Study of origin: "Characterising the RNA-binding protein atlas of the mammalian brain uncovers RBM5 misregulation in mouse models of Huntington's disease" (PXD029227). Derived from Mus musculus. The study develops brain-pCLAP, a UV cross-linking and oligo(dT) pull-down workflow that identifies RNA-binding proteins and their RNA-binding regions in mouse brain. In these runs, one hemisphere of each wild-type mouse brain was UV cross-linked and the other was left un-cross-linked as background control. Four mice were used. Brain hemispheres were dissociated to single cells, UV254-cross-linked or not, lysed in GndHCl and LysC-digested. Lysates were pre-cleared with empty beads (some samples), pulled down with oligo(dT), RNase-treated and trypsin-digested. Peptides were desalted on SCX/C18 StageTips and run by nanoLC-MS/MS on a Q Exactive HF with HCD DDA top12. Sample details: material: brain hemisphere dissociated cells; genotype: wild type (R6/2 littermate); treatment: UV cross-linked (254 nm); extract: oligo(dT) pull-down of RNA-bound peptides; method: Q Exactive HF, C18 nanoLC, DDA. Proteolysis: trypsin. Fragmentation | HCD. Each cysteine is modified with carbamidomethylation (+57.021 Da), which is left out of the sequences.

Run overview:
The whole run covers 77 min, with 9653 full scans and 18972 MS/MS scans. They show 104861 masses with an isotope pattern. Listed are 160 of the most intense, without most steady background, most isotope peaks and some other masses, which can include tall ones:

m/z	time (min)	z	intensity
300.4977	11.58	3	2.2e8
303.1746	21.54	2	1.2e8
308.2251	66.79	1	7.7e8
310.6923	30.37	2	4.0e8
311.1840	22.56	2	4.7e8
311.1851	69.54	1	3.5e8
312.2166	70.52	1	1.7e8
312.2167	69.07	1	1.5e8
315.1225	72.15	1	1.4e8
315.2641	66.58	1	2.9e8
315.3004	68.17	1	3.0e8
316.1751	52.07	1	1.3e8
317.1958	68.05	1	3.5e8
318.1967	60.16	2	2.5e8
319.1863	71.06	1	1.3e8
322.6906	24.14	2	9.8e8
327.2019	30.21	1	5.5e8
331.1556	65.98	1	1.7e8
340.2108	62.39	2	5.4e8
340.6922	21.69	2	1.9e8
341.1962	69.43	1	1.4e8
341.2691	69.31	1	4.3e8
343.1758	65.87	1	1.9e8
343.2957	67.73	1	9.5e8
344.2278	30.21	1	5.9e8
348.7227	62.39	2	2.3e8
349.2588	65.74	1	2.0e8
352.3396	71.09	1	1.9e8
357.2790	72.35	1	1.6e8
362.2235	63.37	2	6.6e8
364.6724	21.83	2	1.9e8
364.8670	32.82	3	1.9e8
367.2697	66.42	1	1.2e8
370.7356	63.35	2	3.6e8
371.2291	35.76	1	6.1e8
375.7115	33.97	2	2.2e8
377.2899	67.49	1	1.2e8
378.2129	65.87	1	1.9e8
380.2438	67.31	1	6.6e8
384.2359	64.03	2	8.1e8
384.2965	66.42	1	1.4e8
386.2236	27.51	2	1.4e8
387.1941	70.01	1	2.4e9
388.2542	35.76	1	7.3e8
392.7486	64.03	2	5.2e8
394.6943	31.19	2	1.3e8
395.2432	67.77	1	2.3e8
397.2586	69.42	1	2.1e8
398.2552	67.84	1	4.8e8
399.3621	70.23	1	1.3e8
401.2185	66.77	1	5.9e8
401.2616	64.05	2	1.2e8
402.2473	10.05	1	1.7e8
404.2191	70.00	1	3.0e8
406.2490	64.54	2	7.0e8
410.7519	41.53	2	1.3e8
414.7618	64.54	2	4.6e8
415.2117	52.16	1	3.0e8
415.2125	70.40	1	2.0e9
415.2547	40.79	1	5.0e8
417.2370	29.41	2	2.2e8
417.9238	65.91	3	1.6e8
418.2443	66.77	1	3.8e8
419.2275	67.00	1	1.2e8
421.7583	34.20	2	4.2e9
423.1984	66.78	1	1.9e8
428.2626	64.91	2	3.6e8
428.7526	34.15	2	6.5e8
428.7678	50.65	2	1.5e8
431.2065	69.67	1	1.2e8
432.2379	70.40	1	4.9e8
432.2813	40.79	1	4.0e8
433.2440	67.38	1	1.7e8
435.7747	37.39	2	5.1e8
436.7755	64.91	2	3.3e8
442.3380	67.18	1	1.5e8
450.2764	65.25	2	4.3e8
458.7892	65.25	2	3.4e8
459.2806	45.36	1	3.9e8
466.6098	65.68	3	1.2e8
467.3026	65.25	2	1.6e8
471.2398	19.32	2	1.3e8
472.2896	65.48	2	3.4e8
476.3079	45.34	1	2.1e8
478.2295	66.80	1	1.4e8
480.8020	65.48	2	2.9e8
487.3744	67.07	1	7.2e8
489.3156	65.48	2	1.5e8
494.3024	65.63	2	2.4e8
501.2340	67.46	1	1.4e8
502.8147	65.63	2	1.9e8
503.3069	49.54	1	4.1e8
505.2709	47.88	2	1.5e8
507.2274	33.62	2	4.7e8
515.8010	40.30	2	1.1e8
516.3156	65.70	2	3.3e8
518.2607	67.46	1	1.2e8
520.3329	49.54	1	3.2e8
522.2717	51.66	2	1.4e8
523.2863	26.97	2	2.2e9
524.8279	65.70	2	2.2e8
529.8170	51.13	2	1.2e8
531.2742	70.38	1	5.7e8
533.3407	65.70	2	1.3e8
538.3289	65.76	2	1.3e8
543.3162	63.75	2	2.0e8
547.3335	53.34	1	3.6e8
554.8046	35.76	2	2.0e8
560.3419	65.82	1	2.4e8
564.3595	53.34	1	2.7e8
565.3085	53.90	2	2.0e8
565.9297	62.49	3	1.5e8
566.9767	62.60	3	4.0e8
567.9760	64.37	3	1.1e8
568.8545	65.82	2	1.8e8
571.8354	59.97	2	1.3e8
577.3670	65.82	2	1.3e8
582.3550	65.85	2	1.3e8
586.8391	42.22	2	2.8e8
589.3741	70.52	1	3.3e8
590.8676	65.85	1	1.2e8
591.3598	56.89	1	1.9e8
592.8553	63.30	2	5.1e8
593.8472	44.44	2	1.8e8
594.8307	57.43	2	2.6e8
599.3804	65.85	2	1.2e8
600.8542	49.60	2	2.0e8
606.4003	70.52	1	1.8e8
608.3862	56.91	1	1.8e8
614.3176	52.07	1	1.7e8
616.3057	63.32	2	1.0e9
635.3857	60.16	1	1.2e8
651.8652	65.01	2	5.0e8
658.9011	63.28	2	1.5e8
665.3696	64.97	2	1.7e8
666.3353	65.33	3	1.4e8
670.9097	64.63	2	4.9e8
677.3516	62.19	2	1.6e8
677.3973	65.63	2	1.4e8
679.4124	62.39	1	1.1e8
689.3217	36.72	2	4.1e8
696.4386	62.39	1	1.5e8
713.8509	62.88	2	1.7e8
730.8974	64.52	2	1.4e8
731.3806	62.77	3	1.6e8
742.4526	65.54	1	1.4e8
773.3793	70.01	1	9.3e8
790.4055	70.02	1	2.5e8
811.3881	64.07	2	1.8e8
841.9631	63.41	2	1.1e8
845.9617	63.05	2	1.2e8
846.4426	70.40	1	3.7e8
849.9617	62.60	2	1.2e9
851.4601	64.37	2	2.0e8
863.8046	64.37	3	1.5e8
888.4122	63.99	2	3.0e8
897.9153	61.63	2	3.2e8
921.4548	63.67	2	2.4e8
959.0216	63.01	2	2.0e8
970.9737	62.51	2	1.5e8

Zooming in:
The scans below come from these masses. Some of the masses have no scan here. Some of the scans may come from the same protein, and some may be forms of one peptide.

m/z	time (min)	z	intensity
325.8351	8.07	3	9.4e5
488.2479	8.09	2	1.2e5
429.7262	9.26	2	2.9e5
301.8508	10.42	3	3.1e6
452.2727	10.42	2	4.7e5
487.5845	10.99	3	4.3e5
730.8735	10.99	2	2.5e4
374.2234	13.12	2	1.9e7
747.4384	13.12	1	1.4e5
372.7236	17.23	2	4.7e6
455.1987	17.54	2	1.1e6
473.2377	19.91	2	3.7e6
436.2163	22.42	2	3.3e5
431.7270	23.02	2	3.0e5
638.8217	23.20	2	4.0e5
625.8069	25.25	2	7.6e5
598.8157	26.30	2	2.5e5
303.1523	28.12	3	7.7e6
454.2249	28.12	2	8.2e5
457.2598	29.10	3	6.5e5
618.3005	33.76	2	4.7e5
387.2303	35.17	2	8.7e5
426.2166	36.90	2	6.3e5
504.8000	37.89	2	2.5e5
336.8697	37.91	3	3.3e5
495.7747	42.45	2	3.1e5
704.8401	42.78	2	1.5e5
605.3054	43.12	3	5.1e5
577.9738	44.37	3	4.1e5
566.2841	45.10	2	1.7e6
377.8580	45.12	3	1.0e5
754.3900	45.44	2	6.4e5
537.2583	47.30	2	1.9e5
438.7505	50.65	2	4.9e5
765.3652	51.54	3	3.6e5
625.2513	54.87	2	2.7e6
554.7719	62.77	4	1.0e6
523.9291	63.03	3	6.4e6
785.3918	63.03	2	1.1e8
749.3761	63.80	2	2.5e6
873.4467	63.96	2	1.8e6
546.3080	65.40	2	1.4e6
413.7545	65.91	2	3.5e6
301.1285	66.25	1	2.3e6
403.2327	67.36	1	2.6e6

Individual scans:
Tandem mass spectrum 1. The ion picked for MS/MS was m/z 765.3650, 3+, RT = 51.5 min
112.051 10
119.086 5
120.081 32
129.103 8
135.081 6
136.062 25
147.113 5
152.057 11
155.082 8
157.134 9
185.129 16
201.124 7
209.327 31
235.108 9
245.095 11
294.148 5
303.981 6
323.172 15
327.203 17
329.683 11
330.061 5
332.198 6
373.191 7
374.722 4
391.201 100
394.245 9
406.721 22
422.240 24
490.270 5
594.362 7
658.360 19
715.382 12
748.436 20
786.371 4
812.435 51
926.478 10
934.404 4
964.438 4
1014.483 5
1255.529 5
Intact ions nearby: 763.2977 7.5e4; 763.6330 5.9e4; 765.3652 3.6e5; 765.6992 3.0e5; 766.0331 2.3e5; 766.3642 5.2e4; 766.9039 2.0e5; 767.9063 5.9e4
Sequence: LAFSTADSGGGM[Oxidation]SGLNPGPAVPM[Oxidation]K (high, 99%)
Protein: CUGBP Elav-like family member 6 (Celf6, Q7TN33)
Peak labels: 120.081 imm F, 129.103 y1-H2O, 147.113 y1, 155.082 internal PG, 157.134 a2, 185.129 b2, 235.108 internal FS, 245.095 internal PM[Oxidation], 294.148 y2, 323.172 internal PGPA, 327.203 y3-CH4SO, 329.683 y6²⁺, 332.198 b3, 373.191 y3-H2O, 374.722 y8-CH4SO²⁺, 391.201 y3, 406.721 y8²⁺, 422.240 internal PGPAV, 490.270 y4, 594.362 y6-CH4SO, 658.360 y6, 715.382 y7, 748.436 y8-CH4SO, 786.371 y17-NH3²⁺, 812.435 y8, 926.478 y9, 964.438 b11, 1255.529 b14

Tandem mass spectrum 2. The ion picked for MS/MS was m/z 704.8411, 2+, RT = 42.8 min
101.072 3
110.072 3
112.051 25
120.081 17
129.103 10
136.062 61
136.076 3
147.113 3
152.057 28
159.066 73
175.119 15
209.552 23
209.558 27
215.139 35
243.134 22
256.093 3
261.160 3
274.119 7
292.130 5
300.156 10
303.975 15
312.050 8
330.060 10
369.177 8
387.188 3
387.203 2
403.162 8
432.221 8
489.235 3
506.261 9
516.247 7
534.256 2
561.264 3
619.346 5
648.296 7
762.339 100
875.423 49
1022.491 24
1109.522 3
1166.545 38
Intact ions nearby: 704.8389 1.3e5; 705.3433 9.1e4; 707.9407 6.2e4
Sequence: LEGSFLGGSEAGER (high, 99%)
Protein: Neurosecretory protein VGF (Vgf, Q0VGU4)
Peak labels: 120.081 imm F, 175.119 y1, 215.139 a2, 243.134 b2, 261.160 internal FL, 274.119 internal GSF-H2O, 292.130 internal GSF, 300.156 b3, 369.177 b4-H2O, 387.188 b4, 432.221 y4, 506.261 a5, 516.247 b5-H2O, 534.256 b5, 561.264 y5, 648.296 y6, 762.339 y8, 875.423 y9, 1022.491 y10, 1109.522 y11, 1166.545 y12

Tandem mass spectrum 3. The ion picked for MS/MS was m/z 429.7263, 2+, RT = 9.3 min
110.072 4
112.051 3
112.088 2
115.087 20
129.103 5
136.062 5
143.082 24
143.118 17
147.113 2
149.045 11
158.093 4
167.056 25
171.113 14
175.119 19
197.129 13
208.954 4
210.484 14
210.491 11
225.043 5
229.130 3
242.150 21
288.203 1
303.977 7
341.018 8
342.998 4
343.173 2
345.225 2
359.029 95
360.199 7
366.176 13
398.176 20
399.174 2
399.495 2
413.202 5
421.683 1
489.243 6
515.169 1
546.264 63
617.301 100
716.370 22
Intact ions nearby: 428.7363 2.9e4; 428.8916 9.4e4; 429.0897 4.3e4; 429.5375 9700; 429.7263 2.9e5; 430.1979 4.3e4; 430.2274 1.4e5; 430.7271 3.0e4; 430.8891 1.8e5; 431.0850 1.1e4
Sequence: AAVAGENAR (high, 99%)
Protein: RNA-binding Raly-like protein (Ralyl, Q8BTF8)
Peak labels: 112.088 imm R-NH3, 115.087 a2, 143.082 b2, 143.118 internal AV-CO, 158.093 y1-NH3, 171.113 internal AV, 175.119 y1, 229.130 y2-NH3, 242.150 b3, 343.173 y3-NH3, 360.199 y3, 489.243 y4, 546.264 y5, 617.301 y6, 716.370 y7

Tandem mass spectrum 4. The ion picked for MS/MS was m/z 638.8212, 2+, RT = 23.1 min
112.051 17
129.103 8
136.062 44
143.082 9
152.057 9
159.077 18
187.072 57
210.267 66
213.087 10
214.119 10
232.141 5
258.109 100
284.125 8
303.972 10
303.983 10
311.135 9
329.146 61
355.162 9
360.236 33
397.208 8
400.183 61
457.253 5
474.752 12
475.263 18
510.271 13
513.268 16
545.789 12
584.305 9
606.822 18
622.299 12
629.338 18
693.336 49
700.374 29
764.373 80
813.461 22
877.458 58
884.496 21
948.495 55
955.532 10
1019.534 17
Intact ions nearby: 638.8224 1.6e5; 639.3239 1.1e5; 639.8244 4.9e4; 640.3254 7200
Sequence: DAAAALAAM[Oxidation]N[Deamidated]GRK (high, 99%)
Protein: Nucleolysin TIAR (Tial1, P70318)
Peak labels: 129.103 y1-H2O, 143.082 internal AA, 159.077 a2, 187.072 b2, 214.119 internal AAA, 258.109 b3, 311.135 b4-H2O, 329.146 b4, 360.236 y3, 400.183 b5, 457.253 y4-H2O, 474.752 y9²⁺, 475.263 y4, 510.271 y10²⁺, 513.268 b6, 545.789 y11²⁺, 584.305 b7, 606.822 prec-CH4SO²⁺, 622.299 y5, 629.338 y6-CH4SO, 693.336 y6, 700.374 y7-CH4SO, 764.373 y7, 813.461 y8-CH4SO, 877.458 y8, 884.496 y9-CH4SO, 948.495 y9, 955.532 y10-CH4SO, 1019.534 y10

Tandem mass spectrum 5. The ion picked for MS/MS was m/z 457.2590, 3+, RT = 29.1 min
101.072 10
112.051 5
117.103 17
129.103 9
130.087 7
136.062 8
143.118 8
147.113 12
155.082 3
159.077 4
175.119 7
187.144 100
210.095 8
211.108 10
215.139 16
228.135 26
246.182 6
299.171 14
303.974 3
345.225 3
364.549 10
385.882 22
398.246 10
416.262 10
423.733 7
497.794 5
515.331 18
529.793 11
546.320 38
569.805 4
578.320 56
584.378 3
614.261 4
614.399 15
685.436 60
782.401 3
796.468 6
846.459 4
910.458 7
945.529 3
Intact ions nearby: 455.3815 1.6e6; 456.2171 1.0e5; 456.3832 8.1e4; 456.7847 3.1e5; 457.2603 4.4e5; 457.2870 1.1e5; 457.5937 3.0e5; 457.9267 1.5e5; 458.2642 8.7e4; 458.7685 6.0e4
Sequence: TLPGM[Oxidation]NRPIQVK (fairly high, 85%)
Protein: CUGBP Elav-like family member 6 (Celf6, Q7TN33) (or a close relative)
Peak labels: 101.072 imm Q, 129.103 y1-H2O, 130.087 y1-NH3, 147.113 y1, 187.144 a2, 215.139 b2, 246.182 y2, 385.882 y10³⁺, 497.794 y9-CH4SO²⁺, 529.793 y9²⁺, 546.320 y10-CH4SO²⁺, 569.805 y10-NH3²⁺, 578.320 y10²⁺, 584.378 y5

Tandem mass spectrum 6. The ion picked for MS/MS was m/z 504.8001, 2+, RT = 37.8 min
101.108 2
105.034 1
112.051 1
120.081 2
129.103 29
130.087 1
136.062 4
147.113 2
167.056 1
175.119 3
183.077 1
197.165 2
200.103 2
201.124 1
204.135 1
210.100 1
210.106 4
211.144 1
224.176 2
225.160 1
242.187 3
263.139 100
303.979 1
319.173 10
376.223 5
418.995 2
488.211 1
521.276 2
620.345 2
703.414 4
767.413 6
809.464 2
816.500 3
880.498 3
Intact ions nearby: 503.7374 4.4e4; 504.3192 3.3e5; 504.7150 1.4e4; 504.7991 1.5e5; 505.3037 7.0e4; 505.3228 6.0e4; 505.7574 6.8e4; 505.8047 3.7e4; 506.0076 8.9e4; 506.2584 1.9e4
Sequence: KLFVGM[Oxidation]LGK (fairly high, 90%)
Protein: CUGBP Elav-like family member 6 (Celf6, Q7TN33) (or a close relative)
Peak labels: 101.108 a1, 120.081 imm F, 129.103 y1-H2O, 130.087 y1-NH3, 147.113 y1, 204.135 y2, 224.176 b2-H2O, 225.160 b2-NH3, 242.187 b2, 521.276 y5, 620.345 y6, 703.414 y7-CH4SO, 767.413 y7, 816.500 y8-CH4SO, 880.498 y8

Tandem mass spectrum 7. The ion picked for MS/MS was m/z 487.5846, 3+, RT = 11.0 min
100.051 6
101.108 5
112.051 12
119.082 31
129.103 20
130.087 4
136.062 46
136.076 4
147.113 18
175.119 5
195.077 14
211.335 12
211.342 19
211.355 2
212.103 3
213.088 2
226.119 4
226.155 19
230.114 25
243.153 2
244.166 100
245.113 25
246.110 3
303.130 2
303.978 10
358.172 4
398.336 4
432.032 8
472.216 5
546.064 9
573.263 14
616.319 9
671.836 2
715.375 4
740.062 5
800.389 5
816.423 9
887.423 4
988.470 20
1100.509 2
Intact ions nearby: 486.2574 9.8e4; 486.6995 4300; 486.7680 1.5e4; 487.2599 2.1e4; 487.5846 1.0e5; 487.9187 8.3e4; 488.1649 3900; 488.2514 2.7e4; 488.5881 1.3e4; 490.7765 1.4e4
Sequence: TQTSNITNKNDPK (fairly high, 90%)
Protein: RNA-binding Raly-like protein (Ralyl, Q8BTF8)
Peak labels: 101.108 imm K, 129.103 y1-H2O, 130.087 y1-NH3, 147.113 y1, 212.103 b2-H2O, 213.088 b2-NH3, 226.155 y2-H2O, 230.114 b2, 244.166 y2, 303.130 internal TSN, 358.172 internal KND, 472.216 internal NKND, 616.319 y11²⁺, 671.836 y12-NH3²⁺, 715.375 y6, 816.423 y7

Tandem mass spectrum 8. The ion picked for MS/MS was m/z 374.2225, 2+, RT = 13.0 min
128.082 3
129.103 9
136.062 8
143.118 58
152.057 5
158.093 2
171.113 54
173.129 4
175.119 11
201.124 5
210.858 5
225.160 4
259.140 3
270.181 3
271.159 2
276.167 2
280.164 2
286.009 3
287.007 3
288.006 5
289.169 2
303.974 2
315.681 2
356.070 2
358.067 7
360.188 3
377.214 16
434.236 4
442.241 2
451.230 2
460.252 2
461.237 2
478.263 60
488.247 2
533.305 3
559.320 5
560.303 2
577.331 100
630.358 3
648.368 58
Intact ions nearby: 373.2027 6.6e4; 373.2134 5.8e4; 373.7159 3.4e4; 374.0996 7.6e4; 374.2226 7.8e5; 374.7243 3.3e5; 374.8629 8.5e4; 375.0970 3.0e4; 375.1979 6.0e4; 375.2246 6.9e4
Sequence: VAVTTTR (high, 99%)
Protein: RNA-binding Raly-like protein (Ralyl, Q8BTF8)
Peak labels: 143.118 a2, 158.093 y1-NH3, 171.113 b2, 173.129 internal VT-CO, 175.119 y1, 201.124 internal VT, 259.140 y2-NH3, 270.181 b3, 276.167 y2, 280.164 y5-H2O²⁺, 289.169 y5²⁺, 315.681 y6-H2O²⁺, 360.188 y3-NH3, 377.214 y3, 460.252 y4-H2O, 461.237 y4-NH3, 478.263 y4, 559.320 y5-H2O, 560.303 y5-NH3, 577.331 y5, 630.358 y6-H2O, 648.368 y6

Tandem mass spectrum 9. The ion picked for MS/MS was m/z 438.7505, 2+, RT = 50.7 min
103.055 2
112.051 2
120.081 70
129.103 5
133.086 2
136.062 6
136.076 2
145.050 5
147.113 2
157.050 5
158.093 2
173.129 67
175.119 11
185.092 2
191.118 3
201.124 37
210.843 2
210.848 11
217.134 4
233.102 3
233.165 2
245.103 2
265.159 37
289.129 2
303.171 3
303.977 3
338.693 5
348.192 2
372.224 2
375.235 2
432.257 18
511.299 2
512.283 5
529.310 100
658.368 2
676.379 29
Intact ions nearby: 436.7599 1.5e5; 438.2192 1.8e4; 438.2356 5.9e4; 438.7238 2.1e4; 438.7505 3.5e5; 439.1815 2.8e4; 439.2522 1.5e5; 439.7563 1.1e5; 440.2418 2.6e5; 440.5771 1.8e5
Sequence: SLFPGSLR (high, 99%)
Protein: Rho guanine nucleotide exchange factor 33 (Arhgef33, Q8BW86)
Peak labels: 120.081 imm F, 158.093 y1-NH3, 173.129 a2, 175.119 y1, 201.124 b2, 265.159 y5²⁺, 338.693 y6²⁺, 348.192 b3, 375.235 y3, 432.257 y4, 511.299 y5-H2O, 512.283 y5-NH3, 529.310 y5, 658.368 y6-H2O, 676.379 y6

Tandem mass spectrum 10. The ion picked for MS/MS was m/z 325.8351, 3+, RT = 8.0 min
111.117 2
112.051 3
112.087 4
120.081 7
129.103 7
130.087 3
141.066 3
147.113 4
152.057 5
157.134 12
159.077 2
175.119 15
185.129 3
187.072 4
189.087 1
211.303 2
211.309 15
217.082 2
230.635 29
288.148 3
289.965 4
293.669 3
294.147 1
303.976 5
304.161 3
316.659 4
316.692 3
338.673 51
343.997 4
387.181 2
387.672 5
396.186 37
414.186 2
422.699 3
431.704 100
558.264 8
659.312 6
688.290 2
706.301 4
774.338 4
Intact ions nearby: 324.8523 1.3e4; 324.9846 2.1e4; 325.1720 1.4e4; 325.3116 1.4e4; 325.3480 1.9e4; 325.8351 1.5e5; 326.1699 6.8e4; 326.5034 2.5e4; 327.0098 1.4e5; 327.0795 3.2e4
Sequence: LADTDRER (high, 99%)
Protein: CUGBP Elav-like family member 6 (Celf6, Q7TN33)
Peak labels: 112.087 imm R-NH3, 157.134 a2, 159.077 internal AD-CO, 175.119 y1, 185.129 b2, 187.072 internal AD, 189.087 internal DT-CO, 217.082 internal DT, 230.635 y3²⁺, 288.148 y4²⁺, 304.161 y2, 338.673 y5²⁺, 387.181 y6-H2O²⁺, 387.672 y6-NH3²⁺, 396.186 y6²⁺, 422.699 y7-H2O²⁺, 431.704 y7²⁺, 558.264 y4-NH3, 659.312 y5-NH3, 774.338 y6-NH3

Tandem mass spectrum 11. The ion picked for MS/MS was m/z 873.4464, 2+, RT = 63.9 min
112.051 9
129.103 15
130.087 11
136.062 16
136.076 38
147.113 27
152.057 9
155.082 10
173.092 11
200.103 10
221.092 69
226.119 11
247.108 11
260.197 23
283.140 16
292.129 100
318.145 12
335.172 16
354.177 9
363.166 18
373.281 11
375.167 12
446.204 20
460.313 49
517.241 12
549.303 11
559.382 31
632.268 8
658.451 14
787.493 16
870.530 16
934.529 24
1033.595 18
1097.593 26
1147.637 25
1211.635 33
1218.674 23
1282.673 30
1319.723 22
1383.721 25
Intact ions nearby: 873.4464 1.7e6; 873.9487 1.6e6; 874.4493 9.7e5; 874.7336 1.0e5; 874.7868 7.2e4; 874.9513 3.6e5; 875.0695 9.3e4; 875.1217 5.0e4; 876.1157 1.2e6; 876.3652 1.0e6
Sequence: YGAATANYM[Oxidation]EVVSLLK (high, 99%)
Protein: Glycerol-3-phosphate dehydrogenase, mitochondrial (Gpd2, Q64521)
Peak labels: 129.103 y1-H2O, 130.087 y1-NH3, 136.076 imm Y, 147.113 y1, 155.082 internal AT-H2O, 173.092 internal AT, 200.103 internal GAA, 221.092 b2, 260.197 y2, 292.129 b3, 335.172 a4, 363.166 b4, 373.281 y3, 446.204 b5-H2O, 460.313 y4, 517.241 b6-H2O, 549.303 y9²⁺, 559.382 y5, 632.268 b7-NH3, 658.451 y6, 787.493 y7, 870.530 y8-CH4SO, 934.529 y8, 1033.595 y9-CH4SO, 1097.593 y9, 1147.637 y10-CH4SO, 1211.635 y10, 1218.674 y11-CH4SO, 1282.673 y11, 1319.723 y12-CH4SO, 1383.721 y12

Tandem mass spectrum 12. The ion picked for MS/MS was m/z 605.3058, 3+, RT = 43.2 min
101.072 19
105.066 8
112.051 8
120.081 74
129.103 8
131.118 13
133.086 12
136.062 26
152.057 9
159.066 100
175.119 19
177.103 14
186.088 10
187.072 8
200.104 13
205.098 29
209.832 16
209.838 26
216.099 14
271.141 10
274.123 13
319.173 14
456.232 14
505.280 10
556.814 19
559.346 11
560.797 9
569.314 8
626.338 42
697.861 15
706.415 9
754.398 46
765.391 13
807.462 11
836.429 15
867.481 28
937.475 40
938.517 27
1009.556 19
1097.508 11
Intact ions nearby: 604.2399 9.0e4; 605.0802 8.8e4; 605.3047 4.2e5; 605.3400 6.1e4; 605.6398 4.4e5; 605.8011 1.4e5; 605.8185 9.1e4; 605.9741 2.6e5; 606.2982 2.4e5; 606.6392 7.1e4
Sequence: FGSQGEAQAAIQGLHGSR (high, 99%)
Protein: CUGBP Elav-like family member 6 (Celf6, Q7TN33)
Peak labels: 101.072 imm Q, 120.081 imm F, 175.119 y1, 177.103 a2, 186.088 internal QG, 187.072 internal GE, 200.104 internal AQ, 205.098 b2, 216.099 internal SQ, 271.141 internal AQA, 274.123 b3-H2O, 319.173 y3, 456.232 y4, 505.280 y10²⁺, 560.797 y11-NH3²⁺, 569.314 y5, 626.338 y6, 697.861 y14²⁺, 754.398 y7, 867.481 y8, 938.517 y9, 1009.556 y10
Probable co-eluting peptide: ICTASENFLR, charge 2, m/z 605.80; its peaks: 765.391 y6, 836.429 y7, 937.475 y8, 1097.508 y9

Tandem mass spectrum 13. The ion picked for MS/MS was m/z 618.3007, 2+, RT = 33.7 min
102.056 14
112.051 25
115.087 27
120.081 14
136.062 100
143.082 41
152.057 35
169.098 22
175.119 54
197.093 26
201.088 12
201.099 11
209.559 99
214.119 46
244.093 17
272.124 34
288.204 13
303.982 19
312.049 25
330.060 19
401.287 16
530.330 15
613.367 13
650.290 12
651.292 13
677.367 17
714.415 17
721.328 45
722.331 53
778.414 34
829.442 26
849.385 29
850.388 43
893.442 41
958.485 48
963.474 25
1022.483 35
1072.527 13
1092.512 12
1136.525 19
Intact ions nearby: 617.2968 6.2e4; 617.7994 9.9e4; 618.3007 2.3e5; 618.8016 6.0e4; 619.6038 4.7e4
Sequence: VNEDTM[Oxidation]ELIR (high, 99%)
Protein: Long-chain fatty acid transport protein 4 (Slc27a4, Q91VE0)
Peak labels: 102.056 imm E, 175.119 y1, 197.093 b2-NH3, 214.119 b2, 288.204 y2, 401.287 y3, 530.330 y4, 613.367 y5-CH4SO, 677.367 y5, 714.415 y6-CH4SO, 778.414 y6, 829.442 y7-CH4SO, 893.442 y7, 958.485 y8-CH4SO, 1022.483 y8, 1072.527 y9-CH4SO, 1136.525 y9

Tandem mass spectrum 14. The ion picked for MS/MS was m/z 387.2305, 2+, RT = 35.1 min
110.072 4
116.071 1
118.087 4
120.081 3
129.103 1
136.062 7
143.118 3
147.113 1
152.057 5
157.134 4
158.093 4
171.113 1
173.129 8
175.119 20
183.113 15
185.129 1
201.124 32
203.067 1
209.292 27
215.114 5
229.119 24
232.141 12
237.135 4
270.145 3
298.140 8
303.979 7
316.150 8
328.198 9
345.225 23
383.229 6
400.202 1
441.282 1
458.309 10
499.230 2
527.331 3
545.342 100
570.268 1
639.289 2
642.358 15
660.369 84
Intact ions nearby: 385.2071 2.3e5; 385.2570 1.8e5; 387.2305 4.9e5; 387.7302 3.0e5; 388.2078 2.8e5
Sequence: IDSLLGR (medium, 70%); or LDSIIGR (very low, 25%)
Mass alone cannot separate the I and L versions.
Protein: RNA-binding Raly-like protein (Ralyl, Q8BTF8) (or a close relative)
Peak labels for the leading candidate: 143.118 internal LG-CO, 158.093 y1-NH3, 171.113 internal LG, 175.119 y1, 201.124 a2, 203.067 internal DS, 215.114 y2-NH3, 229.119 b2, 232.141 y2, 298.140 b3-H2O, 316.150 b3, 328.198 y3-NH3, 345.225 y3, 441.282 y4-NH3, 458.309 y4, 527.331 y5-H2O, 545.342 y5, 642.358 y6-H2O, 660.369 y6

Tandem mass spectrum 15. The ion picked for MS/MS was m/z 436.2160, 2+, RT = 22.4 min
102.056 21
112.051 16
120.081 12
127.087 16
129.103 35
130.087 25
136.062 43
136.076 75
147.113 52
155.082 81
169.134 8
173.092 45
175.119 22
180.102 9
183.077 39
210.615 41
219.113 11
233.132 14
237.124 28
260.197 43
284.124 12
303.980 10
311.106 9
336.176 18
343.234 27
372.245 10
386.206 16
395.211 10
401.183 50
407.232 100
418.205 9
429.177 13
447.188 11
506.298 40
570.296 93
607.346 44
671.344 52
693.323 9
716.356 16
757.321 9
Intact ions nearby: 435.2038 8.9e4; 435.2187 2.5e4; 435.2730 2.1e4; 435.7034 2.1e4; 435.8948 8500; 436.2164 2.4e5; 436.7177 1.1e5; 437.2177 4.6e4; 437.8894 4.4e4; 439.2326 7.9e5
Sequence: EATYM[Oxidation]LK (high, 99%)
Protein: Ephexin-1 (Ngef, Q8CHT1)
Peak labels: 102.056 a1, 129.103 y1-H2O, 130.087 y1-NH3, 136.076 imm Y, 147.113 y1, 173.092 a2, 183.077 b2-H2O, 260.197 y2, 284.124 b3-H2O, 311.106 internal YM[Oxidation], 336.176 y5²⁺, 343.234 y3-CH4SO, 407.232 y3, 447.188 b4-H2O, 506.298 y4-CH4SO, 570.296 y4, 607.346 y5-CH4SO, 671.344 y5

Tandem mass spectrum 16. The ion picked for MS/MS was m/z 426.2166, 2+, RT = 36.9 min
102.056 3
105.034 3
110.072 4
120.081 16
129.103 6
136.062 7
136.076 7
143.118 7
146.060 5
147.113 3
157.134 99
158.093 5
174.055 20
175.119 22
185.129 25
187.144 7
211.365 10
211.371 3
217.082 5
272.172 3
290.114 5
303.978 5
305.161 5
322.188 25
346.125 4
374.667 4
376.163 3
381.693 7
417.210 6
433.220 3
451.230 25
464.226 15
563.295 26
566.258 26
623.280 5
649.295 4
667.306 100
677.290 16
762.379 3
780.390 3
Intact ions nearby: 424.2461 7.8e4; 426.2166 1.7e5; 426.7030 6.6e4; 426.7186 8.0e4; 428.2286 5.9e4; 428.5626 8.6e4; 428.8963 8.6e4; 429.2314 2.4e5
Sequence: ALTDEFR (high, 99%)
Protein: Acyl-CoA (8-3)-desaturase (Fads1, Q920L1)
Peak labels: 102.056 imm E, 120.081 imm F, 157.134 a2, 158.093 y1-NH3, 175.119 y1, 185.129 b2, 217.082 internal TD, 305.161 y2-NH3, 322.188 y2, 346.125 internal TDE, 381.693 y6-H2O²⁺, 417.210 prec-H2O²⁺, 433.220 y3-H2O, 451.230 y3, 566.258 y4, 649.295 y5-H2O, 667.306 y5, 762.379 y6-H2O, 780.390 y6

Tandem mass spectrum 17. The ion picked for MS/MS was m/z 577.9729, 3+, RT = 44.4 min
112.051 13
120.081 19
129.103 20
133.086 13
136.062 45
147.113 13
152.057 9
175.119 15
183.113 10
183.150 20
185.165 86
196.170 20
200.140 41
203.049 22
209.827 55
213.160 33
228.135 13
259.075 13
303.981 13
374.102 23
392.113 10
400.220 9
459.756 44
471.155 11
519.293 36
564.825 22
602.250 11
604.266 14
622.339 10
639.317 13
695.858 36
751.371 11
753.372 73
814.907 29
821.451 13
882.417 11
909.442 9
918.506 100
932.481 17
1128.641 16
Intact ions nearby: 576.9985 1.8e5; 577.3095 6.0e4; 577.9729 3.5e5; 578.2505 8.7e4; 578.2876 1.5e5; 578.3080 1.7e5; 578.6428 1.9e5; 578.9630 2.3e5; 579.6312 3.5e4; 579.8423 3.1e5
Sequence: VLEM[Oxidation]DPLPSSKPFQK (high, 99%)
Protein: Spermatid perinuclear RNA-binding protein (Strbp, Q91WM1)
Peak labels: 120.081 imm F, 129.103 y1-H2O, 147.113 y1, 185.165 a2, 213.160 b2, 374.102 internal EM[Oxidation]D-H2O, 392.113 internal EM[Oxidation]D, 400.220 internal PSSK, 459.756 y8²⁺, 519.293 y4, 564.825 y10²⁺, 604.266 b5, 622.339 y11²⁺, 695.858 y12²⁺, 751.371 y13-H2O²⁺, 821.451 y7, 918.506 y8, 1128.641 y10

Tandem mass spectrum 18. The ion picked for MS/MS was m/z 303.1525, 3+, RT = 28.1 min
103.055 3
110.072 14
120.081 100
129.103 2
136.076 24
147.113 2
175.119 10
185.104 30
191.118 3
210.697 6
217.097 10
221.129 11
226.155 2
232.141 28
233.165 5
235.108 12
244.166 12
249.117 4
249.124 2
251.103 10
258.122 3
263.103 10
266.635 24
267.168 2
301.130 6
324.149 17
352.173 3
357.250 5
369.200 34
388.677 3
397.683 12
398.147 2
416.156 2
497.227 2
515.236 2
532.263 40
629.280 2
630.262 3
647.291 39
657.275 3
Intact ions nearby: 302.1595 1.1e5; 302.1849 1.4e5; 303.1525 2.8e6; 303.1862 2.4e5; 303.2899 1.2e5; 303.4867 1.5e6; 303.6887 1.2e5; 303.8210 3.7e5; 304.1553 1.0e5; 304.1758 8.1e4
Sequence: LFDYHGR (high, 99%)
Protein: RNA-binding Raly-like protein (Ralyl, Q8BTF8)
Peak labels: 110.072 imm H, 120.081 imm F, 136.076 imm Y, 175.119 y1, 185.104 y3²⁺, 232.141 y2, 233.165 a2, 235.108 internal FD-CO, 258.122 y4-NH3²⁺, 263.103 internal FD, 266.635 y4²⁺, 301.130 internal YH, 324.149 y5²⁺, 352.173 y3-NH3, 369.200 y3, 388.677 y6-H2O²⁺, 397.683 y6²⁺, 416.156 internal DYH, 515.236 y4-NH3, 532.263 y4, 629.280 y5-H2O, 630.262 y5-NH3, 647.291 y5

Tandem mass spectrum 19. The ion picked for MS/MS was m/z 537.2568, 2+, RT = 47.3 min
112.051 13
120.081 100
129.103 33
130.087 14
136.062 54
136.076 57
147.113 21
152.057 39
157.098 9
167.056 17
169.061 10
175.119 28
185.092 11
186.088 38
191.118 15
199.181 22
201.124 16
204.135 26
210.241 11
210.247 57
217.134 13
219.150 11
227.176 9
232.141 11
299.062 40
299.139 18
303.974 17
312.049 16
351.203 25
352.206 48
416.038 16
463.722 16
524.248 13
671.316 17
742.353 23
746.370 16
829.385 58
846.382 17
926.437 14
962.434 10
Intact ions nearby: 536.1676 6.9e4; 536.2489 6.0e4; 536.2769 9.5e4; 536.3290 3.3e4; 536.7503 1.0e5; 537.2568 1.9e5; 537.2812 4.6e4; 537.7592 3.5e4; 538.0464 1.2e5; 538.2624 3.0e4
Sequence: FPSAFYEGR (high, 99%)
Protein: Dedicator of cytokinesis protein 9 (Dock9, Q8BIK4)
Peak labels: 120.081 imm F, 136.076 imm Y, 175.119 y1, 217.134 a2, 232.141 y2, 463.722 y8²⁺, 524.248 y4, 671.316 y5, 742.353 y6, 829.385 y7, 926.437 y8

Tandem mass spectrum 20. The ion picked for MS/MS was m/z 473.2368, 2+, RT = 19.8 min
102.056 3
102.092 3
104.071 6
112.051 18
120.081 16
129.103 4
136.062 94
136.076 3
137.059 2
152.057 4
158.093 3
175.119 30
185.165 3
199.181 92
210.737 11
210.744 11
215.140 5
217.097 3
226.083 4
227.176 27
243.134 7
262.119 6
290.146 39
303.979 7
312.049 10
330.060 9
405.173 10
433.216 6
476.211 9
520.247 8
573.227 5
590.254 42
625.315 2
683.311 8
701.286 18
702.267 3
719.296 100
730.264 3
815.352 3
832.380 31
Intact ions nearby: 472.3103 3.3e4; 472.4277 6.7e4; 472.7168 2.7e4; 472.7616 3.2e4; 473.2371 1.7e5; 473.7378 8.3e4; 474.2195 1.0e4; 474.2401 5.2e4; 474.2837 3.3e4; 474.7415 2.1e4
Sequence: LLENADDR (high, 99%)
Protein: Ephexin-1 (Ngef, Q8CHT1)
Peak labels: 102.056 imm E, 158.093 y1-NH3, 175.119 y1, 199.181 a2, 215.140 internal LE-CO, 227.176 b2, 243.134 internal LE, 290.146 y2, 405.173 y3, 476.211 y4, 573.227 y5-NH3, 590.254 y5, 701.286 y6-H2O, 702.267 y6-NH3, 719.296 y6, 815.352 y7-NH3, 832.380 y7

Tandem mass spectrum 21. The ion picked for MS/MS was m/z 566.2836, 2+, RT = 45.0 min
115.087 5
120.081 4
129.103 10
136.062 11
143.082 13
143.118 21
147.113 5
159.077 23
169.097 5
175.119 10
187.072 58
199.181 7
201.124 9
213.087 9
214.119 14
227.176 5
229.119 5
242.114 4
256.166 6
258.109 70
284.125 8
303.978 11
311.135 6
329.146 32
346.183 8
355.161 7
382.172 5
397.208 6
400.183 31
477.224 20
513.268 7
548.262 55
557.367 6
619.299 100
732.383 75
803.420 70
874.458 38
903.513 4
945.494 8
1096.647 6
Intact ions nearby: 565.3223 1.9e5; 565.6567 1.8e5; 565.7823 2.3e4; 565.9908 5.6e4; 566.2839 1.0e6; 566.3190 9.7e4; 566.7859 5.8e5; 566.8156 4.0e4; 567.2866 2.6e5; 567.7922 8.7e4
Against scan 4, the neutral mass is about 145.08 Da lighter. The peaks in common include that scan's b2, b3, b4, b5 and b6. Shifted by that mass: that scan's y5 to 477.224 (y4 here), y6 to 548.262 (y5 here), y7 to 619.299 (y6 here), y8 to 732.383 (y7 here), y9 to 803.420 (y8 here).
Sequence: DAAAALAAMNGR (high, 99%)
Protein: Nucleolysin TIAR (Tial1, P70318)
Peak labels: 115.087 internal AA-CO, 143.082 internal AA, 159.077 a2, 175.119 y1, 187.072 b2, 214.119 internal AAA, 256.166 internal AAL, 258.109 b3, 311.135 b4-H2O, 329.146 b4, 346.183 y3, 382.172 b5-H2O, 400.183 b5, 477.224 y4, 513.268 b6, 548.262 y5, 619.299 y6, 732.383 y7, 803.420 y8, 874.458 y9, 945.494 y10

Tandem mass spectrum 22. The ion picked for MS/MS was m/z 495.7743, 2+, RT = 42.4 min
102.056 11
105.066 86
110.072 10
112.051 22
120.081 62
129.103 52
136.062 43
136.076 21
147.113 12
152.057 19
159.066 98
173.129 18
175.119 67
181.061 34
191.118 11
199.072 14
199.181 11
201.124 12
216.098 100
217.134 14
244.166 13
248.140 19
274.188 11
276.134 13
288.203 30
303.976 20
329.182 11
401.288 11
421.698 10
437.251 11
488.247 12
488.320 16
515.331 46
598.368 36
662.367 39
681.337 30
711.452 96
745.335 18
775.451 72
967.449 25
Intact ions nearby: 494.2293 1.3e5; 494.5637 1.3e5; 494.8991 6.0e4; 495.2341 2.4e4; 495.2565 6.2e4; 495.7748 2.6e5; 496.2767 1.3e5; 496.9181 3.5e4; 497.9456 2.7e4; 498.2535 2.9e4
Sequence: SQLM[Oxidation]NLIR (high, 99%)
Protein: Immediate early response 3-interacting protein 1 (Ier3ip1, Q9CR20)
Peak labels: 175.119 y1, 199.072 b2-NH3, 216.098 b2, 288.203 y2, 329.182 b3, 401.288 y3, 515.331 y4, 598.368 y5-CH4SO, 662.367 y5, 711.452 y6-CH4SO, 775.451 y6

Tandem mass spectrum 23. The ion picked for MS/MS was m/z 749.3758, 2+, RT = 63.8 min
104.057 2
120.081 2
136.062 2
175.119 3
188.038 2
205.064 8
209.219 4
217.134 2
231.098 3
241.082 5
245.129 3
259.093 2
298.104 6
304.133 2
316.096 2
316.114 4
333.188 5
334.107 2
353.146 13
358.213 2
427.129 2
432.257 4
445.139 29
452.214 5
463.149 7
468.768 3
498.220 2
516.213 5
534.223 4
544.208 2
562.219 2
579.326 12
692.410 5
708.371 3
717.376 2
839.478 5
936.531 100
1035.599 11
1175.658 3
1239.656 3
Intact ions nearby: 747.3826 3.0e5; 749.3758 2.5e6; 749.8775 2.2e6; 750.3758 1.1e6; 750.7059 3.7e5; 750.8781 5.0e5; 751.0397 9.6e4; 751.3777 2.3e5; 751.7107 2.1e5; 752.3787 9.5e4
Sequence: EEGM[Oxidation]VPFIFVGTR (high, 99%)
Protein: FMR1 autosomal homolog 2 (Fxr2, A0A991EKZ2)
Peak labels: 120.081 imm F, 175.119 y1, 205.064 internal GM[Oxidation], 217.134 internal PF-CO, 231.098 a2, 241.082 b2-H2O, 245.129 internal PF, 259.093 b2, 298.104 b3-H2O, 304.133 internal GM[Oxidation]V, 316.096 internal EGM[Oxidation]-H2O, 316.114 b3, 333.188 y3, 334.107 internal EGM[Oxidation], 358.213 internal PFI, 432.257 y4, 445.139 b4-H2O, 463.149 b4, 468.768 y8²⁺, 498.220 b5-CH4SO, 534.223 a5, 544.208 b5-H2O, 562.219 b5, 579.326 y5, 692.410 y6, 717.376 prec-CH4SO²⁺, 839.478 y7, 936.531 y8, 1035.599 y9, 1175.658 y11-CH4SO, 1239.656 y11

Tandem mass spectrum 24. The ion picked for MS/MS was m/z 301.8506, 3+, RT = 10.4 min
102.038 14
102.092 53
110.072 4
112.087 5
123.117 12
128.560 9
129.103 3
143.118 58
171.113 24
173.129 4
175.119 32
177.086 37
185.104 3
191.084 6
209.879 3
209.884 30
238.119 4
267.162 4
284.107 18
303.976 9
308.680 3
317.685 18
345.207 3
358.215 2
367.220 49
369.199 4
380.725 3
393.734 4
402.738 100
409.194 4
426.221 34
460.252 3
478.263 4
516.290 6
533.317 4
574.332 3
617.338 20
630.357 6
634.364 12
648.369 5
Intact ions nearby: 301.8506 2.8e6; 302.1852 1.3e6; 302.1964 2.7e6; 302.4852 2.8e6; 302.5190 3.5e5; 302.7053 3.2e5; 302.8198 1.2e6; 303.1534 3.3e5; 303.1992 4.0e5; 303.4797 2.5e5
Compared with scan 8, this peptide measures about 156.10 Da heavier. Recurring here: that scan's b2 and y1. Shifted by that mass, divided by the ion's charge: scan 8's y3 to 533.317 (y4 here), y4 to 634.364 (y5 here), y5²⁺ to 367.220 (y6²⁺ here).
Sequence: VAVTTTRR (high, 99%)
Protein: RNA-binding Raly-like protein (Ralyl, Q8BTF8)
Peak labels: 112.087 imm R-NH3, 143.118 a2, 171.113 b2, 175.119 y1, 267.162 y4²⁺, 308.680 y5-H2O²⁺, 317.685 y5²⁺, 358.215 y6-H2O²⁺, 367.220 y6²⁺, 393.734 y7-H2O²⁺, 402.738 y7²⁺, 460.252 internal TTTR, 516.290 y4-NH3, 533.317 y4, 617.338 y5-NH3, 634.364 y5

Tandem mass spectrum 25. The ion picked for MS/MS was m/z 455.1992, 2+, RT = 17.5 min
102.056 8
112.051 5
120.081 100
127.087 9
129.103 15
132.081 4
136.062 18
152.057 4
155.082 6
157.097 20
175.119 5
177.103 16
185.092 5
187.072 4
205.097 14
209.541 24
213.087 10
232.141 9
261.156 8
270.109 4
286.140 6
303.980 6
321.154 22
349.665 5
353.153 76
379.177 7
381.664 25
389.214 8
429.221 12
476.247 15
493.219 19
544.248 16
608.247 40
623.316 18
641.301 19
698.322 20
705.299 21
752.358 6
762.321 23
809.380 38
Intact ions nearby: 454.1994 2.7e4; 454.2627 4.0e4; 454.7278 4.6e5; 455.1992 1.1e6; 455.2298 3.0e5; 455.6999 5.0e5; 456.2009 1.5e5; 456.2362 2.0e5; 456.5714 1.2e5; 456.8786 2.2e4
Sequence: FGPDNM[Oxidation]GR (high, 99%)
Protein: A-kinase anchor protein 8 (Akap8, Q9DBR0)
Peak labels: 120.081 imm F, 127.087 internal GP-CO, 155.082 internal GP, 175.119 y1, 177.103 a2, 185.092 internal PD-CO, 205.097 b2, 213.087 internal PD, 232.141 y2, 270.109 internal GPD, 321.154 y6-CH4SO²⁺, 349.665 y7-CH4SO²⁺, 353.153 y6²⁺, 379.177 y3, 381.664 y7²⁺, 429.221 y4-CH4SO, 493.219 y4, 544.248 y5-CH4SO, 608.247 y5, 641.301 y6-CH4SO, 698.322 y7-CH4SO, 705.299 y6, 762.321 y7
Probable co-eluting peptide: VGEFSGANK, charge 2, m/z 454.73; its peaks: 157.097 b2, 261.156 y2, 286.140 b3, 389.214 y4, 476.247 y5, 623.316 y6, 752.358 y7, 809.380 y8

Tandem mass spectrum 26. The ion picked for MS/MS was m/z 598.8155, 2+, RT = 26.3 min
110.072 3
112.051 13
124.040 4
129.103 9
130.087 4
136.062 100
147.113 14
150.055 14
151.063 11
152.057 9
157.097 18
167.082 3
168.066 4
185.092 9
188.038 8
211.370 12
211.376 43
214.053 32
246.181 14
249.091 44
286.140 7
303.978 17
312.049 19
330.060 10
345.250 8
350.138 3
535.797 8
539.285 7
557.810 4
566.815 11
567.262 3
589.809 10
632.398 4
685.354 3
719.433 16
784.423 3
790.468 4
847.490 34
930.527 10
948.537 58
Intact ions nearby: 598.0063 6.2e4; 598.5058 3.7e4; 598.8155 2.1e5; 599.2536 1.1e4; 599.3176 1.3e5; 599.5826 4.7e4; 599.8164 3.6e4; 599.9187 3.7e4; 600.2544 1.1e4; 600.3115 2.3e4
Sequence: TM[Oxidation]TGASSSLVVK (high, 99%)
Protein: CUGBP Elav-like family member 6 (Celf6, Q7TN33)
Peak labels: 129.103 y1-H2O, 130.087 y1-NH3, 147.113 y1, 185.092 b2-CH4SO, 246.181 y2, 249.091 b2, 286.140 b3-CH4SO, 345.250 y3, 350.138 b3, 539.285 y11-H2O²⁺, 566.815 prec-CH4SO²⁺, 589.809 prec-H2O²⁺, 632.398 y6, 719.433 y7, 790.468 y8, 847.490 y9, 930.527 y10-H2O, 948.537 y10

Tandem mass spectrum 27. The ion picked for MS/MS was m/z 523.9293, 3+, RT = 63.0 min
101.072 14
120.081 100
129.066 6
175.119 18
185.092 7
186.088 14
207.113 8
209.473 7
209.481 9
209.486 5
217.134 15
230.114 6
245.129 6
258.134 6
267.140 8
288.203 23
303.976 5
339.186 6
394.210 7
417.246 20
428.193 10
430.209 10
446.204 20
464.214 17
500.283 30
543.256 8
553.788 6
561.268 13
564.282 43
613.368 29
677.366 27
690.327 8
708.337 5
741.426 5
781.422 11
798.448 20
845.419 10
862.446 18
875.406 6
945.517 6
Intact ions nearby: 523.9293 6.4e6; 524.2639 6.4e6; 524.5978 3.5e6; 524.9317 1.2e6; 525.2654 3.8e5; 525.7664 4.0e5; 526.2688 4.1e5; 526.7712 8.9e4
Sequence: QTFSPFGQIM[Oxidation]EIR (high, 99%)
Protein: Nucleolysin TIAR (Tial1, P70318) (or a close relative)
Peak labels: 101.072 a1, 120.081 imm F, 175.119 y1, 185.092 internal SP, 186.088 internal GQ, 217.134 internal PF-CO, 230.114 b2, 245.129 internal PF, 288.203 y2, 339.186 y5²⁺, 394.210 y6-H2O²⁺, 417.246 y3, 430.209 internal PFGQ, 446.204 b4-H2O, 464.214 b4, 500.283 y4-CH4SO, 543.256 b5-H2O, 553.788 y9²⁺, 561.268 b5, 564.282 y4, 613.368 y5-CH4SO, 677.366 y5, 690.327 b6-H2O, 708.337 b6, 741.426 y6-CH4SO, 798.448 y7-CH4SO, 845.419 y7-NH3, 862.446 y7, 875.406 b8-H2O, 945.517 y8-CH4SO

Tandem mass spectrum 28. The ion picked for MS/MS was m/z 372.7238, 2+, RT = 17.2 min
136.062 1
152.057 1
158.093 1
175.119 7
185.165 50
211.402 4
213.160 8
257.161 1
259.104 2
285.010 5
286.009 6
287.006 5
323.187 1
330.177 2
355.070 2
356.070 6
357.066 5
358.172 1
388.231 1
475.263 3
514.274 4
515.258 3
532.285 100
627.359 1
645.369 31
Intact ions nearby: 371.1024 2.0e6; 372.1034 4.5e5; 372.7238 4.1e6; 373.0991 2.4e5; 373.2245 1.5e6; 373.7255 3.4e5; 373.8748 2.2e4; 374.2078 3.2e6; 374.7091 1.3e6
Sequence: VLGSNVR (high, 99%)
Protein: Guanylate cyclase soluble subunit beta-1 (Gucy1b1, O54865)
Peak labels: 158.093 y1-NH3, 175.119 y1, 185.165 a2, 213.160 b2, 257.161 y2-NH3, 259.104 internal GSN, 323.187 y6²⁺, 358.172 internal GSNV, 388.231 y3, 475.263 y4, 514.274 y5-H2O, 515.258 y5-NH3, 532.285 y5, 627.359 y6-H2O, 645.369 y6

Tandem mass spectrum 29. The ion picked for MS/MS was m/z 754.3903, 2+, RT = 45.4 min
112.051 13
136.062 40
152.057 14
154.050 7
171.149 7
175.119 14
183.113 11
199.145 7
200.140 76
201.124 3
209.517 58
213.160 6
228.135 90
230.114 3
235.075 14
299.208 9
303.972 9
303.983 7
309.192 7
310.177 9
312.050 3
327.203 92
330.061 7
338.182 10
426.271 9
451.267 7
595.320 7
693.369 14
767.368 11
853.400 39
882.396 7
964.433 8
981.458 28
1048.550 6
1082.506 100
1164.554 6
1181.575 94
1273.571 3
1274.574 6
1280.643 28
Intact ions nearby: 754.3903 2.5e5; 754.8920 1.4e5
Sequence: NLVVTQCGNAIYR (high, 99%)
Protein: Guanylate cyclase soluble subunit beta-1 (Gucy1b1, O54865)
Peak labels: 171.149 internal VV-CO, 175.119 y1, 183.113 internal VT-H2O, 199.145 internal VV, 200.140 a2, 201.124 internal VT, 213.160 internal LV, 228.135 b2, 230.114 internal TQ, 299.208 a3, 309.192 b3-H2O, 310.177 b3-NH3, 327.203 b3, 338.182 y2, 426.271 b4, 451.267 y3, 693.369 y6, 853.400 y7, 964.433 y8-NH3, 981.458 y8, 1082.506 y9, 1164.554 y10-NH3, 1181.575 y10, 1280.643 y11

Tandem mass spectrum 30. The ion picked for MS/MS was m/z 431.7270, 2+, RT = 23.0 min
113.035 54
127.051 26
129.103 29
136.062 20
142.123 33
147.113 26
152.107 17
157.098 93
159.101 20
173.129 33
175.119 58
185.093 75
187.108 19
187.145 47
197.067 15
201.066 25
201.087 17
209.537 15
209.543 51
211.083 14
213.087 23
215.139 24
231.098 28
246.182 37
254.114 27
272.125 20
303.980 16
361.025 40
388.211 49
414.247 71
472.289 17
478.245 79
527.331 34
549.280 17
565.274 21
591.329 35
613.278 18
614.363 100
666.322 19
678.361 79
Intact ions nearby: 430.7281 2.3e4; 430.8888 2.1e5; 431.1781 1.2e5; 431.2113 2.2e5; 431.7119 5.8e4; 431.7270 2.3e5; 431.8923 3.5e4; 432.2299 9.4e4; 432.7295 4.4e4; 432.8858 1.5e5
Sequence: SPSLGVM[Oxidation]R (high, 99%)
Protein: Fructosamine-3-kinase (Fn3k, Q9ER35)
Peak labels: 157.098 a2, 175.119 y1, 185.093 b2, 254.114 b3-H2O, 272.125 b3, 388.211 y7²⁺, 414.247 y4-CH4SO, 478.245 y4, 527.331 y5-CH4SO, 591.329 y5, 614.363 y6-CH4SO, 678.361 y6

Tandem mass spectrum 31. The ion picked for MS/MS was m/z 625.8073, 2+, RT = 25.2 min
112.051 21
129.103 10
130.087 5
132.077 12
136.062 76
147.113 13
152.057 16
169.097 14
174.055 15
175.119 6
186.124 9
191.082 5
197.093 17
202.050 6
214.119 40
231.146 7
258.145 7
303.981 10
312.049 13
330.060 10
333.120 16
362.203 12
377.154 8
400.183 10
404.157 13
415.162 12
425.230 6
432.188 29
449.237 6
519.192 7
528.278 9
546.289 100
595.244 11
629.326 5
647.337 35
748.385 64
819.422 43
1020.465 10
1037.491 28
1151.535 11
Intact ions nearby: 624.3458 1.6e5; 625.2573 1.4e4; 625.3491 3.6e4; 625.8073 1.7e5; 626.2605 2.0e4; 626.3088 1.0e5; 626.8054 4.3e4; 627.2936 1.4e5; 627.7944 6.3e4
Sequence: VNW[Dioxidation]ATTPSSQK (fairly high, 90%)
Protein: Nucleolysin TIAR (Tial1, P70318) (or a close relative)
Peak labels: 129.103 y1-H2O, 130.087 y1-NH3, 147.113 y1, 186.124 a2, 197.093 b2-NH3, 214.119 b2, 258.145 y2-NH3, 333.120 internal NW[Dioxidation], 362.203 y3, 400.183 internal PSSQ, 404.157 internal NW[Dioxidation]A, 415.162 b3-NH3, 432.188 b3, 449.237 y4, 528.278 y5-H2O, 546.289 y5, 629.326 y6-H2O, 647.337 y6, 748.385 y7, 819.422 y8, 1020.465 y9-NH3, 1037.491 y9, 1151.535 y10

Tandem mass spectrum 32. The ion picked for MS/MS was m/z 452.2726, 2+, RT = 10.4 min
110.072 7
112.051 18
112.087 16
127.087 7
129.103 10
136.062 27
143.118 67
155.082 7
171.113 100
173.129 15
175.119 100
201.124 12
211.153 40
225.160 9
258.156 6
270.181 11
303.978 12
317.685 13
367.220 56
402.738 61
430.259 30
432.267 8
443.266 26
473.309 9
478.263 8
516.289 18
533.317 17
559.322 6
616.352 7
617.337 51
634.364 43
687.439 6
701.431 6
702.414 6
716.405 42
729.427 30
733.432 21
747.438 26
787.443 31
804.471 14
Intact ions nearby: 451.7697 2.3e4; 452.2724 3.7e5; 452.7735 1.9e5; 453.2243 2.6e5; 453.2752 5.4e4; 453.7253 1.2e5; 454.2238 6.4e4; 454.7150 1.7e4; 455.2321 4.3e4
The same neutral mass as scan 24, in a different charge state and at about the same time. Recurring here: scan 24's b2, y1, y4, y5, y5²⁺, y6²⁺ and y7²⁺.
Sequence: VAVTTTRR (high, 99%)
Protein: RNA-binding Raly-like protein (Ralyl, Q8BTF8)
Peak labels: 112.087 imm R-NH3, 143.118 a2, 171.113 b2, 173.129 internal VT-CO, 175.119 y1, 201.124 internal VT, 258.156 y4-H2O²⁺, 270.181 b3, 317.685 y5²⁺, 367.220 y6²⁺, 402.738 y7²⁺, 432.267 y3, 443.266 prec-H2O²⁺, 516.289 y4-NH3, 533.317 y4, 616.352 y5-H2O, 617.337 y5-NH3, 634.364 y5, 701.431 a7, 716.405 y6-NH3, 729.427 b7, 733.432 y6, 787.443 y7-NH3, 804.471 y7

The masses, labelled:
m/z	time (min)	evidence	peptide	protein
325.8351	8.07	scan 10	LADTDRER	Celf6
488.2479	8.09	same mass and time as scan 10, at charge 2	LADTDRER	Celf6
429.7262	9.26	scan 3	AAVAGENAR	Ralyl
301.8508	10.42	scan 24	VAVTTTRR	Ralyl
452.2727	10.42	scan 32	VAVTTTRR	Ralyl
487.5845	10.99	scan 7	TQTSNITNKNDPK	Ralyl
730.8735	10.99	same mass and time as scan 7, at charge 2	TQTSNITNKNDPK	Ralyl
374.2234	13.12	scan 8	VAVTTTR	Ralyl
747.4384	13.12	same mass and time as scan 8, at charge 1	VAVTTTR	Ralyl
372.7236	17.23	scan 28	VLGSNVR	Gucy1b1
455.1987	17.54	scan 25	FGPDNM[Oxidation]GR	Akap8
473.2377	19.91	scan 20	LLENADDR	Ngef
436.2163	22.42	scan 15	EATYM[Oxidation]LK	Ngef
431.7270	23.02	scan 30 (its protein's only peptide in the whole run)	SPSLGVM[Oxidation]R	Fn3k (rests on one peptide)
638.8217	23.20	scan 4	DAAAALAAM[Oxidation]N[Deamidated]GRK	Tial1
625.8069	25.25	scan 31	VNW[Dioxidation]ATTPSSQK	Tial1 (or a close relative)
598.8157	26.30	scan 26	TM[Oxidation]TGASSSLVVK	Celf6
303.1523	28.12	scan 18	LFDYHGR	Ralyl
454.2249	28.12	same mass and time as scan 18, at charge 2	LFDYHGR	Ralyl
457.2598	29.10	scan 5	TLPGM[Oxidation]NRPIQVK	Celf6 (or a close relative)
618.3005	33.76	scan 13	VNEDTM[Oxidation]ELIR	Slc27a4
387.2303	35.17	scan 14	IDSLLGR (I or L uncertain)	Ralyl (or a close relative)
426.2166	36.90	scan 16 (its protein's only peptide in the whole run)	ALTDEFR	Fads1 (rests on one peptide)
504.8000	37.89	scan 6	KLFVGM[Oxidation]LGK	Celf6 (or a close relative)
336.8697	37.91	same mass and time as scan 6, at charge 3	KLFVGM[Oxidation]LGK	Celf6 (or a close relative)
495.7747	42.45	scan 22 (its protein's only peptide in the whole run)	SQLM[Oxidation]NLIR	Ier3ip1 (rests on one peptide)
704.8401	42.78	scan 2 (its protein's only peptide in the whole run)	LEGSFLGGSEAGER	Vgf (rests on one peptide)
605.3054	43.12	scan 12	FGSQGEAQAAIQGLHGSR	Celf6
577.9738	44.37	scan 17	VLEM[Oxidation]DPLPSSKPFQK	Strbp
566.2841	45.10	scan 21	DAAAALAAMNGR	Tial1
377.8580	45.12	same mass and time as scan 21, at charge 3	DAAAALAAMNGR	Tial1
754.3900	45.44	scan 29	NLVVTQCGNAIYR	Gucy1b1
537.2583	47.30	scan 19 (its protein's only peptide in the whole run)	FPSAFYEGR	Dock9 (rests on one peptide)
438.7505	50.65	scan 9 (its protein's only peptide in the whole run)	SLFPGSLR	Arhgef33 (rests on one peptide)
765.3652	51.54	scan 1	LAFSTADSGGGM[Oxidation]SGLNPGPAVPM[Oxidation]K	Celf6
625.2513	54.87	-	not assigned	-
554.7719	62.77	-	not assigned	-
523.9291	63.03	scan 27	QTFSPFGQIM[Oxidation]EIR	Tial1 (or a close relative)
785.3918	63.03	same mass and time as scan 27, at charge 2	QTFSPFGQIM[Oxidation]EIR	Tial1 (or a close relative)
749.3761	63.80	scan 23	EEGM[Oxidation]VPFIFVGTR	Fxr2
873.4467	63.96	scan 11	YGAATANYM[Oxidation]EVVSLLK	Gpd2
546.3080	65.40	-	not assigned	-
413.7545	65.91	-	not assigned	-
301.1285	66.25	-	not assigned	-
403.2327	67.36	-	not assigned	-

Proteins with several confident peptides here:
- Scans 1, 5, 6, 10, 12 and 26: 6 peptides of CUGBP Elav-like family member 6 (Celf6, Q7TN33). These scans cover residues 18-41, 112-123, 135-143 and 181-218 of its 460 residues. 2 of the peptides could also come from a close relative.
- Scans 3, 7, 8, 14, 18, 24 and 32: 6 peptides of RNA-binding Raly-like protein (Ralyl, Q8BTF8). These scans cover residues 5-17, 70-78, 139-145, 161-168 and 212-218 of its 293 residues. 1 of the peptides could also come from a close relative.
- Scans 4, 21, 27 and 31: 4 peptides of Nucleolysin TIAR (Tial1, P70318). These scans cover residues 77-89, 97-107 and 240-252 of its 392 residues. 2 of the peptides could also come from a close relative.
- Scans 15 and 20: 2 peptides of Ephexin-1 (Ngef, Q8CHT1). These scans cover residues 568-582 of its 710 residues.
- Scans 28 and 29: 2 peptides of Guanylate cyclase soluble subunit beta-1 (Gucy1b1, O54865). These scans cover residues 89-95 and 226-238 of its 620 residues.